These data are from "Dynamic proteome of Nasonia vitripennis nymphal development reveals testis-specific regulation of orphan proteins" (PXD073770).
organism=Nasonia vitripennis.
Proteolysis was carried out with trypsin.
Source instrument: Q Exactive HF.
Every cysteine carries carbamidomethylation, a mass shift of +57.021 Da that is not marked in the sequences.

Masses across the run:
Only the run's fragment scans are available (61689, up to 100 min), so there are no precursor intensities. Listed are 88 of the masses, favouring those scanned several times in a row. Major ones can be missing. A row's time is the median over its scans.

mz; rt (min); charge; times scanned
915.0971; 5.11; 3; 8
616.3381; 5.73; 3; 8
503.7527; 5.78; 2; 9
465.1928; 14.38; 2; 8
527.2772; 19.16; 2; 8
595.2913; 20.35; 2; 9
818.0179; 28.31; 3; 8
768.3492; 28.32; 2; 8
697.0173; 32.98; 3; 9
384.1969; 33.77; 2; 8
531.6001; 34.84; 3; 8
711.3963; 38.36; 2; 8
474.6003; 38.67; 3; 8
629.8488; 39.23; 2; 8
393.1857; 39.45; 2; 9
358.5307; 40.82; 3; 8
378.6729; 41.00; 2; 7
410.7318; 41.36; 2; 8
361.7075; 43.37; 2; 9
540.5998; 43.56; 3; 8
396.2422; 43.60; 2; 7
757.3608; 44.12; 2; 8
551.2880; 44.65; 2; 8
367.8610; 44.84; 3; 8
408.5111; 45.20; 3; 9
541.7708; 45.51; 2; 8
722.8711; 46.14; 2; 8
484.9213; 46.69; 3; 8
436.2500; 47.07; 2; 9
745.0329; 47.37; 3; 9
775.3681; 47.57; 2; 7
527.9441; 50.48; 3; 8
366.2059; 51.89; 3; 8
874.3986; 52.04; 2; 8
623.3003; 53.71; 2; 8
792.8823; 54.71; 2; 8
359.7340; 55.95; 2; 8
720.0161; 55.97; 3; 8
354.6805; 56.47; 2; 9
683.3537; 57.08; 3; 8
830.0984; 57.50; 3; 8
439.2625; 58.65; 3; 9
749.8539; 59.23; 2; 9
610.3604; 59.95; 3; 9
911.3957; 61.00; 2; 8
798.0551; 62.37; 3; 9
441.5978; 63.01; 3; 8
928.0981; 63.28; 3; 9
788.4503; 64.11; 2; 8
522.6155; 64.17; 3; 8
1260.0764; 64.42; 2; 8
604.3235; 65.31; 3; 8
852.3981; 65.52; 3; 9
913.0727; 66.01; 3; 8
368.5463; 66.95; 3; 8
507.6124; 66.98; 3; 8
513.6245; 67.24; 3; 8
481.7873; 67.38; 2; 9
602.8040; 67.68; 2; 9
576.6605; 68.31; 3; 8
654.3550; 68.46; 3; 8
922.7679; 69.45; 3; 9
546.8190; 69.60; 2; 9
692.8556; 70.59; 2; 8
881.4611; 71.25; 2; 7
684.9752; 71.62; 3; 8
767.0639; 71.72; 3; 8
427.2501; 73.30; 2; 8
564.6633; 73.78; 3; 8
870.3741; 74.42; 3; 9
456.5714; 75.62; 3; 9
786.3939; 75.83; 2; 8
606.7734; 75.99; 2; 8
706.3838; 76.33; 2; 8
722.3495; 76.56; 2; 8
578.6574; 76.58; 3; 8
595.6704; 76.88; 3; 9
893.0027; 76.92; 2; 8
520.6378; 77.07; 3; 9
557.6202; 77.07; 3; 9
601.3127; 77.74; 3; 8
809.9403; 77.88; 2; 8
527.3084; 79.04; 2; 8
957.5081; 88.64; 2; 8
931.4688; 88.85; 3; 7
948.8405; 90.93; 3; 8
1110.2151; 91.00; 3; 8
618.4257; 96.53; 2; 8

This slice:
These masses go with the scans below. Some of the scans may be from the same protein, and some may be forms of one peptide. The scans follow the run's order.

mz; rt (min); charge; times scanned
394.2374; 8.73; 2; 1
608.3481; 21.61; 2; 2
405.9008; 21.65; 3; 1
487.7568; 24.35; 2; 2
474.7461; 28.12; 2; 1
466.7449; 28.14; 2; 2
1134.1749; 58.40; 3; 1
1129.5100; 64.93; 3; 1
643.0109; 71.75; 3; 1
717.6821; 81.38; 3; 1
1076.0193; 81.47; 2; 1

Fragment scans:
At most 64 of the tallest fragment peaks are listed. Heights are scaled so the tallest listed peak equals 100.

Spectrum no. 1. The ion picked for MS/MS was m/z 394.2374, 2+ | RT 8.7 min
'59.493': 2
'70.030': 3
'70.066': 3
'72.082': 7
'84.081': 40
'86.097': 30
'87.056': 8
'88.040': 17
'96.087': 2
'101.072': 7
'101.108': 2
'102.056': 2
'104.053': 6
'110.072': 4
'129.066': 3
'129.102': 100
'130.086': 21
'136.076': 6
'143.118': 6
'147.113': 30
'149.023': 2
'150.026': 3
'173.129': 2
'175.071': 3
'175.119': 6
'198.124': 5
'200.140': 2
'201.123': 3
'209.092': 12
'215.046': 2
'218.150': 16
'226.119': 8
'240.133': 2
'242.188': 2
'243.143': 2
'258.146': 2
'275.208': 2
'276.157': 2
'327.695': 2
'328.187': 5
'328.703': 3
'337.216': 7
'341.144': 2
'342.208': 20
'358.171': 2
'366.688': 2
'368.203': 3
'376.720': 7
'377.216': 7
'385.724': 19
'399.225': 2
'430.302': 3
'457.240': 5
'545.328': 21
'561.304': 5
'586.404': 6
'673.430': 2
Proposed sequence: NKDVLAK
Estimated probability: 99%
Competing matches: none
Source protein: Phosphoribosylformylglycinamidine synthase (A0A7M7QV66)
Ion assignments: 147.113 y1, 218.150 y2, 430.302 y4, 545.328 y5, 337.216 y6++, 243.143 b2, 358.171 b3, 457.240 b4, 129.102 y1-H2O, 130.086 y1-NH3, 200.140 y2-H2O, 201.123 y2-NH3, 328.703 y6-NH3++, 226.119 b2-NH3, 341.144 b3-NH3, 87.056 a1, 385.724 prec-NH3++, 328.187 int DVL, 399.225 int DVLA, 72.082 imm(V), 84.081 imm(K-NH3), 86.097 imm(L/I), 88.040 imm(D), 101.108 imm(K)

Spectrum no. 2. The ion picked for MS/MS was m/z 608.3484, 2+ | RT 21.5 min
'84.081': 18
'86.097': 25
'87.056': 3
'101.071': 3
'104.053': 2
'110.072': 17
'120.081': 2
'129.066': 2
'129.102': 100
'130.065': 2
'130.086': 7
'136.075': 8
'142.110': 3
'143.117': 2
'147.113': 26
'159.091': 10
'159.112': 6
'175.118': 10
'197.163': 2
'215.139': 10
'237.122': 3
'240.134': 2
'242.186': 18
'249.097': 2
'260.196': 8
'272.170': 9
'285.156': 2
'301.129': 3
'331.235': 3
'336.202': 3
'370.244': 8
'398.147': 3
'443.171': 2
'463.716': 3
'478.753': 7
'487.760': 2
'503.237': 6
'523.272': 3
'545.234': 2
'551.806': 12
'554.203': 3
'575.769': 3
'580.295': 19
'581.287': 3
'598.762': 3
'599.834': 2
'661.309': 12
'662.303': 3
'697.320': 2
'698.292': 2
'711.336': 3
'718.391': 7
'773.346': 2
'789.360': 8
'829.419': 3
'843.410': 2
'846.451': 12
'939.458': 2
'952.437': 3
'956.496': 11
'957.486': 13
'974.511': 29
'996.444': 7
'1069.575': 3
Proposed sequence: LKQQNCLAIK
Estimated probability: 99%
Competing matches: none
Source protein: Phosphoribosylformylglycinamidine synthase (A0A7M7QV66)
Ion assignments: 147.113 y1, 260.196 y2, 331.235 y3, 718.391 y6, 846.451 y7, 974.511 y8, 487.760 y8++, 551.806 y9++, 242.186 b2, 370.244 b3, 956.496 b8, 478.753 b8++, 1069.575 b9, 129.102 y1-H2O, 130.086 y1-NH3, 829.419 y7-NH3, 957.486 y8-NH3, 599.834 prec-NH3++, 84.081 imm(K-NH3), 86.097 imm(L/I), 87.056 imm(N), 101.071 imm(Q)

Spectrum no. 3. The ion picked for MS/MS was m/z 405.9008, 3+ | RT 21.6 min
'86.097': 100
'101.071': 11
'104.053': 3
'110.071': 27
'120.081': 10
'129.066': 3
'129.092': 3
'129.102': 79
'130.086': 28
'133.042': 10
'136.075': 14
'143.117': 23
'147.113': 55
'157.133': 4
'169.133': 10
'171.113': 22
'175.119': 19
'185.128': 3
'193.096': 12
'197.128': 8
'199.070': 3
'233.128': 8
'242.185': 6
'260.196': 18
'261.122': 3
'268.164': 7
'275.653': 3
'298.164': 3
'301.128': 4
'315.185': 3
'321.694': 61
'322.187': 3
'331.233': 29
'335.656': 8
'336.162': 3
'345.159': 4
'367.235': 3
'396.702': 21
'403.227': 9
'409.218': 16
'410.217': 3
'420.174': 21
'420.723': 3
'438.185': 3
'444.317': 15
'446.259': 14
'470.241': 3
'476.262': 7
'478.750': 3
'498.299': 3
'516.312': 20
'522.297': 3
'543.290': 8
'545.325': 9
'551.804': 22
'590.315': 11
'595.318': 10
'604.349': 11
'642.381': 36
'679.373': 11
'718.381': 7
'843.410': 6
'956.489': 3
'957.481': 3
Same neutral mass as scan 2, at another charge and at about the same time. Recurring here: scan 2's b2, b8, b8++, y1, y2, y3 and y9++.
Proposed sequence: LKQQNCLAIK
Estimated probability: 99%
Competing matches: none
Source protein: Phosphoribosylformylglycinamidine synthase (A0A7M7QV66)
Ion assignments: 147.113 y1, 260.196 y2, 331.233 y3, 444.317 y4, 604.349 y5, 551.804 y9++, 242.185 b2, 498.299 b4, 956.489 b8, 478.750 b8++, 129.102 y1-H2O, 130.086 y1-NH3, 957.481 y8-NH3, 543.290 y9-NH3++, 595.318 b5-NH3, 298.164 b5-NH3++, 470.241 b8-NH3++, 345.159 int CLA, 86.097 imm(L/I), 101.071 imm(Q), 133.042 imm(C(cam))
Probably co-isolated: VAPVAVEK (2+), giving 171.113 b2, 268.164 b3, 367.235 b4, 446.259 y4, 545.325 y5, 642.381 y6

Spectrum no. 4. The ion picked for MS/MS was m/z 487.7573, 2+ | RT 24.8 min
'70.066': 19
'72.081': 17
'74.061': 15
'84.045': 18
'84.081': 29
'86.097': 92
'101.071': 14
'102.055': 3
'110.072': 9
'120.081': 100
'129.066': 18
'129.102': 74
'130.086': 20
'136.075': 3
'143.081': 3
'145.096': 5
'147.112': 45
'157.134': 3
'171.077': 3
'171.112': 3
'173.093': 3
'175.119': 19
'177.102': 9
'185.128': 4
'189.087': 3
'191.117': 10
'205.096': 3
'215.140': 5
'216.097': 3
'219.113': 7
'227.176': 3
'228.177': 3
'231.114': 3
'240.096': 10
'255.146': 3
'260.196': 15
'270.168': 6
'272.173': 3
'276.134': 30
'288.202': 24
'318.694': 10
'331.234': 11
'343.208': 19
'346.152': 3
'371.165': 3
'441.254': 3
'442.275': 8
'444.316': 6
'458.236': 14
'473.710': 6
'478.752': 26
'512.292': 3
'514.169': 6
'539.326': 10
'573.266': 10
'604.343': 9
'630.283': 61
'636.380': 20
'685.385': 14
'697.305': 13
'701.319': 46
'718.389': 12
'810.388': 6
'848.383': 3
Relative to scan 3, the neutral mass is about 241.18 Da lighter. Shared peaks include that scan's y1, y2, y3, y4 and y5.
Proposed sequence: QQNCLAIK
Estimated probability: 99%
Competing matches: none
Source protein: Phosphoribosylformylglycinamidine synthase (A0A7M7QV66)
Ion assignments: 147.112 y1, 260.196 y2, 331.234 y3, 444.316 y4, 604.343 y5, 718.389 y6, 371.165 b3, 129.102 y1-H2O, 130.086 y1-NH3, 240.096 b2-NH3, 514.169 b4-NH3, 697.305 b6-H2O, 810.388 b7-H2O, 101.071 a1, 478.752 prec-H2O++, 84.045 imm(Q-NH3), 84.081 imm(K-NH3), 86.097 imm(L/I)

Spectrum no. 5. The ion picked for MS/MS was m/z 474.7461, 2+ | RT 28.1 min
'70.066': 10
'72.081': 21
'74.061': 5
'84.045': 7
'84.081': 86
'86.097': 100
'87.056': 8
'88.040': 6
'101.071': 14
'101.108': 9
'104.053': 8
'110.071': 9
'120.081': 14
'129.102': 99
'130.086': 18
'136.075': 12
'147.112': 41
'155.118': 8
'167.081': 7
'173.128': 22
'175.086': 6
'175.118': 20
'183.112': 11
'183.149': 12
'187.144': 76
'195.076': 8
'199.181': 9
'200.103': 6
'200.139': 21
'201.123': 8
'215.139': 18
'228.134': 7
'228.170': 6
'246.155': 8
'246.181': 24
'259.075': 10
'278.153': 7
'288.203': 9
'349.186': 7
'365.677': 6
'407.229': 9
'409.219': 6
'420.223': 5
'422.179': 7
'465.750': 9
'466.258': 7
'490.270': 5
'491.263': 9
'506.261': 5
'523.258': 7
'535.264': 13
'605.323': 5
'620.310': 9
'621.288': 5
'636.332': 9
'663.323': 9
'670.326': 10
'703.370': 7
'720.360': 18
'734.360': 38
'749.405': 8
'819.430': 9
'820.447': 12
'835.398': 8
Proposed sequence: LSQEAAW(ox)K
Estimated probability: 75%
Competing matches: another sequence or form - 25%
Source protein: Glucose-6-phosphate isomerase (100115189, A0A7M6UW58), if the peptide is right
Ion assignments: 147.112 y1, 349.186 y2, 420.223 y3, 491.263 y4, 835.398 y7, 201.123 b2, 129.102 y1-H2O, 130.086 y1-NH3, 365.677 y6-H2O++, 183.112 b2-H2O, 173.128 a2, 84.045 imm(E-H2O), 84.081 imm(K-NH3), 86.097 imm(L/I), 101.071 imm(Q), 101.108 imm(K)

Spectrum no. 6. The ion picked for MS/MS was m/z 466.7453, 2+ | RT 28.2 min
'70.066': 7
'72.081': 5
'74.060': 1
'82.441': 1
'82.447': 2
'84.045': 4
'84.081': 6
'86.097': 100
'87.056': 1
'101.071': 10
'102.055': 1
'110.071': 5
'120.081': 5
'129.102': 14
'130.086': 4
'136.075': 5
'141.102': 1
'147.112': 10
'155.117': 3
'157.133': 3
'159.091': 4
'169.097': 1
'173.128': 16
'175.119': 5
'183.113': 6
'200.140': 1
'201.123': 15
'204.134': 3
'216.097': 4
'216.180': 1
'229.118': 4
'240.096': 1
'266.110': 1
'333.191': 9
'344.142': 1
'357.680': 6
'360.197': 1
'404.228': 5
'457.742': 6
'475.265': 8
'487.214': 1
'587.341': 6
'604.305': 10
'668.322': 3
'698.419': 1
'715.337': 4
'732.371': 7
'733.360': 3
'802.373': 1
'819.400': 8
Proposed sequence: LSQEAAWK
Estimated probability: 99%
Competing matches: none
Source protein: Glucose-6-phosphate isomerase (100115189, A0A7M6UW58)
Ion assignments: 147.112 y1, 333.191 y2, 404.228 y3, 475.265 y4, 604.305 y5, 732.371 y6, 819.400 y7, 201.123 b2, 129.102 y1-H2O, 130.086 y1-NH3, 715.337 y6-NH3, 357.680 y6-H2O++, 802.373 y7-NH3, 183.113 b2-H2O, 173.128 a2, 457.742 prec-H2O++, 216.097 int SQ, 84.045 imm(E-H2O), 84.081 imm(K-NH3), 86.097 imm(L/I), 101.071 imm(Q), 102.055 imm(E), 159.091 imm(W)

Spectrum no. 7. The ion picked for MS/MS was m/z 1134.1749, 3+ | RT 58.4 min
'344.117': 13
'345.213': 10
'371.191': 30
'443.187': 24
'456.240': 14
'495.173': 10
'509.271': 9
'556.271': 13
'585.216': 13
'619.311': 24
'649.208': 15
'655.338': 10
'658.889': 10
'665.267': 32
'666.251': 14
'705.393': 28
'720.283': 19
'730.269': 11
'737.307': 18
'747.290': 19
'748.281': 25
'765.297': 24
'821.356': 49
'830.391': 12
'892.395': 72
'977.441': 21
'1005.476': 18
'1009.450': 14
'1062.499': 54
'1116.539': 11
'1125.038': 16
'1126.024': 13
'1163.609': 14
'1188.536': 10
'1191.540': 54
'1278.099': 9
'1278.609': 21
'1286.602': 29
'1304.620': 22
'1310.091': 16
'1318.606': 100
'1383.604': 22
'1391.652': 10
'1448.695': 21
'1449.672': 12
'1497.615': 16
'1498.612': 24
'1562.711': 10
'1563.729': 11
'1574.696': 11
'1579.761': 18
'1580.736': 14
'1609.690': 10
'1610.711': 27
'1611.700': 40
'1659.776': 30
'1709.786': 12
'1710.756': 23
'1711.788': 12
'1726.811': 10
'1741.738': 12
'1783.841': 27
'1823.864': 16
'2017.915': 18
Proposed sequence: YTDDNGVPTEKYPM(ox)NPNGSIEGIAGVCSADGR
Estimated probability: 90%
Competing matches: none
Source protein: Phosphoribosylformylglycinamidine synthase (A0A7M7QV66)
Ion assignments: 665.267 y6, 821.356 y8, 892.395 y9, 1005.476 y10, 1062.499 y11, 1191.540 y12, 1304.620 y13, 1391.652 y14, 1562.711 y16, 1659.776 y17, 830.391 y17++, 2017.915 y20, 1009.450 y20++, 1318.606 y25++, 495.173 b4, 765.297 b7, 1383.604 b12, 1741.738 b15, 1286.602 y13-H2O, 1610.711 y31-NH3++, 649.208 b6-NH3, 747.290 b7-H2O, 748.281 b7-NH3, 1609.690 b14-H2O, 1310.091 b25-H2O++, 737.307 a7, 371.191 int EGIA, 619.311 int PTEKY

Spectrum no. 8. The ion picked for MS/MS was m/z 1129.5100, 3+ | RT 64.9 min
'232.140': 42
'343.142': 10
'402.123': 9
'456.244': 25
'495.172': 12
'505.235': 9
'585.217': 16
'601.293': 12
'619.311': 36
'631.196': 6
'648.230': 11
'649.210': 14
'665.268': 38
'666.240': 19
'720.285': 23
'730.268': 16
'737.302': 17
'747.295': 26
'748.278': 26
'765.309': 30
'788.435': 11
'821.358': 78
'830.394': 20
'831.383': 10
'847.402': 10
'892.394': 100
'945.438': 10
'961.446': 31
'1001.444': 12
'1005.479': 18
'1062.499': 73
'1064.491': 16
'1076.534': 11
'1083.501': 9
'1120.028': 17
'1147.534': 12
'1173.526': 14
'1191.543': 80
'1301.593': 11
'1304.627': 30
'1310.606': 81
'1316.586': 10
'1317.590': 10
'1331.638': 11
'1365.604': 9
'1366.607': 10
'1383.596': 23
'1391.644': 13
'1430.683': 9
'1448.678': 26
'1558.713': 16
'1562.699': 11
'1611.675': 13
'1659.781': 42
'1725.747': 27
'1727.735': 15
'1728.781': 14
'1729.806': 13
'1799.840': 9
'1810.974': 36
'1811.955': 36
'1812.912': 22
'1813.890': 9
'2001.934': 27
Proposed sequence: YTDDNGVPTEKYPMNPNGSIEGIAGVCSADGR with an M+2 precursor
Estimated probability: 99%
Competing matches: none
Source protein: Phosphoribosylformylglycinamidine synthase (A0A7M7QV66)
Ion assignments: 232.140 y2, 505.235 y5, 665.268 y6, 821.358 y8, 892.394 y9, 1005.479 y10, 1062.499 y11, 1191.543 y12, 1304.627 y13, 1391.644 y14, 1448.678 y15, 1562.699 y16, 1659.781 y17, 830.394 y17++, 2001.934 y20, 1001.444 y20++, 1310.606 y25++, 495.172 b4, 666.240 b6, 765.309 b7, 1383.596 b12, 1611.675 b14, 1725.747 b15, 1173.526 y12-H2O, 1430.683 y15-H2O, 1301.593 y25-H2O++, 648.230 b6-H2O, 649.210 b6-NH3, 747.295 b7-H2O, 748.278 b7-NH3, 1365.604 b12-H2O, 343.142 int PMN, 402.123 int DDNG, 456.244 int PTEK, 619.311 int PTEKY, 1366.607 b12-H2O M+1

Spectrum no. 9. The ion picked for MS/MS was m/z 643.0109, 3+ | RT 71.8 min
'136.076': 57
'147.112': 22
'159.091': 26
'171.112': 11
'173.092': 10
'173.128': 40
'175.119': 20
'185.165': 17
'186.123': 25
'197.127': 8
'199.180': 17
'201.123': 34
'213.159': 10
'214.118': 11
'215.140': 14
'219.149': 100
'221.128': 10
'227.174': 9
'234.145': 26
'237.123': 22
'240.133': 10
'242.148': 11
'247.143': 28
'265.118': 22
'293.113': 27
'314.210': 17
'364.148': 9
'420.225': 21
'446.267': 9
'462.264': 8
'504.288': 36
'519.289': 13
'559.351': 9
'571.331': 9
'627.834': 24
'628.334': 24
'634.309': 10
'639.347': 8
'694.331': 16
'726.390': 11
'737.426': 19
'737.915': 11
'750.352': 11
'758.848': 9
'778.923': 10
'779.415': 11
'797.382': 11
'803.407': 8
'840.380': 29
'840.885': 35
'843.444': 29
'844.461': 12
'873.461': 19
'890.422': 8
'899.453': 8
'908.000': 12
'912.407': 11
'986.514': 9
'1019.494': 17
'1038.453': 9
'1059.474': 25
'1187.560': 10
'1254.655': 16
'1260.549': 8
Proposed sequence: LQEAELDTILRDQINR
Estimated probability: 60%
Competing matches: another sequence or form - 40%
Source protein: Small-subunit processome Utp12 domain-containing protein (100120590, A0A7M7IZB8), if the peptide is right
Ion assignments: 175.119 y1, 778.923 y13++, 843.444 y14++, 242.148 b2

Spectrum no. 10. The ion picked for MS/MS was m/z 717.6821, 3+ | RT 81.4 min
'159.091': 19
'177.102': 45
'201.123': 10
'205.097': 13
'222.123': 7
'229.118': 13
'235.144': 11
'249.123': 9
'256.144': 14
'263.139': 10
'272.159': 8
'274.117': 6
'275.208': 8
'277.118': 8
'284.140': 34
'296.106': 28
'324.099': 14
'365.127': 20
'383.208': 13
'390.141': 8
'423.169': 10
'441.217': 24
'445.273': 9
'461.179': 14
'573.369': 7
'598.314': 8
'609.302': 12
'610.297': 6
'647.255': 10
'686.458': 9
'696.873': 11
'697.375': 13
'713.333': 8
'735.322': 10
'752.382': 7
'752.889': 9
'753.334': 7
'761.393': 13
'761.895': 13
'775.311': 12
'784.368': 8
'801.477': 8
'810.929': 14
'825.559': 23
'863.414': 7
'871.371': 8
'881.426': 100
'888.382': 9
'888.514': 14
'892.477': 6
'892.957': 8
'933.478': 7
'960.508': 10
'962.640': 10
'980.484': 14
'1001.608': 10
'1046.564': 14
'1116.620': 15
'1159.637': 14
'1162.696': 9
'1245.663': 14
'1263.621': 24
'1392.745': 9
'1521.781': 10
Proposed sequence: CTQAWQLPWVPADWQHK
Estimated probability: 99%
Competing matches: none
Source protein: Phosphoribosylformylglycinamidine synthase (A0A7M7QV66)
Ion assignments: 598.314 y4, 713.333 y5, 784.368 y6, 881.426 y7, 441.217 y7++, 980.484 y8, 1263.621 y10, 752.889 y12++, 390.141 b3, 461.179 b4, 647.255 b5, 775.311 b6, 888.382 b7, 863.414 y7-H2O, 871.371 b7-NH3, 383.208 int PWV, 735.322 int PADWQH, 159.091 imm(W)

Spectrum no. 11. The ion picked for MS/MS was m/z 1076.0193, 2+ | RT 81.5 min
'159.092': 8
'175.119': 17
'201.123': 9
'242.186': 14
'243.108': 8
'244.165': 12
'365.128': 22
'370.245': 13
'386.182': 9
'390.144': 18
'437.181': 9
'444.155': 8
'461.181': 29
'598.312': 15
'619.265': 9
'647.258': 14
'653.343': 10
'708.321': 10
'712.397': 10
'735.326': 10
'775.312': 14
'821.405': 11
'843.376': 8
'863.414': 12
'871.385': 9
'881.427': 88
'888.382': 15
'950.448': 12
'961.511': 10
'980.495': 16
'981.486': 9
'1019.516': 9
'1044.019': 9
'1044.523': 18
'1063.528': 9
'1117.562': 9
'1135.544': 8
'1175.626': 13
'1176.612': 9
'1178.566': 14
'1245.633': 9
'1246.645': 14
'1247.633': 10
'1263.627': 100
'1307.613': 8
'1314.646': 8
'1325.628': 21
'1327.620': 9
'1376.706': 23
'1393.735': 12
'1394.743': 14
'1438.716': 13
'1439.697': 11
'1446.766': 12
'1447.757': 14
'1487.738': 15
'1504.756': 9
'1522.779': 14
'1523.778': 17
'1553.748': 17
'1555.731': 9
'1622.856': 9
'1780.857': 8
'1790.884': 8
Same neutral mass as scan 10, in a different charge state and at about the same time. Shared peaks include scan 10's b3, b4, b5, b6, y4, y7, y8 and y10.
Proposed sequence: CTQAWQLPWVPADWQHK
Estimated probability: 99%
Competing matches: none
Source protein: Phosphoribosylformylglycinamidine synthase (A0A7M7QV66)
Ion assignments: 598.312 y4, 881.427 y7, 980.495 y8, 1263.627 y10, 1376.706 y11, 1504.756 y12, 390.144 b3, 461.181 b4, 647.258 b5, 775.312 b6, 1438.716 b12, 1553.748 b13, 863.414 y7-H2O, 1245.633 y10-H2O, 1487.738 y12-NH3, 444.155 b4-NH3, 871.385 b7-NH3, 619.265 a5, 386.182 int QAW, 735.326 int PADWQH, 159.092 imm(W), 1246.645 y10-H2O M+1

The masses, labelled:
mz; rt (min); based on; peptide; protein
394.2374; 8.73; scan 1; NKDVLAK; Phosphoribosylformylglycinamidine synthase (A0A7M7QV66)
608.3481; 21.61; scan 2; LKQQNCLAIK; Phosphoribosylformylglycinamidine synthase (A0A7M7QV66)
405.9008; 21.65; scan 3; LKQQNCLAIK; Phosphoribosylformylglycinamidine synthase (A0A7M7QV66)
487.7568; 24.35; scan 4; QQNCLAIK; Phosphoribosylformylglycinamidine synthase (A0A7M7QV66)
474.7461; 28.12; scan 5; LSQEAAW(ox)K (uncertain); Glucose-6-phosphate isomerase (A0A7M6UW58), if the peptide is right
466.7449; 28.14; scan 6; LSQEAAWK; Glucose-6-phosphate isomerase (A0A7M6UW58)
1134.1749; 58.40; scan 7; YTDDNGVPTEKYPM(ox)NPNGSIEGIAGVCSADGR; Phosphoribosylformylglycinamidine synthase (A0A7M7QV66)
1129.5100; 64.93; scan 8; YTDDNGVPTEKYPMNPNGSIEGIAGVCSADGR with an M+2 precursor; Phosphoribosylformylglycinamidine synthase (A0A7M7QV66)
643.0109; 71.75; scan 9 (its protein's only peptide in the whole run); LQEAELDTILRDQINR (uncertain); Small-subunit processome Utp12 domain-containing protein (A0A7M7IZB8), if the peptide is right (rests on one peptide)
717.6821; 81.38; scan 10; CTQAWQLPWVPADWQHK; Phosphoribosylformylglycinamidine synthase (A0A7M7QV66)
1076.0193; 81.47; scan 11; CTQAWQLPWVPADWQHK; Phosphoribosylformylglycinamidine synthase (A0A7M7QV66)

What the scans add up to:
- Scans 1, 2, 3, 4, 7, 8, 10 and 11: 5 peptides of Phosphoribosylformylglycinamidine synthase (A0A7M7QV66). These scans cover residues 1230-1278 and 1289-1305 of its 1324 residues.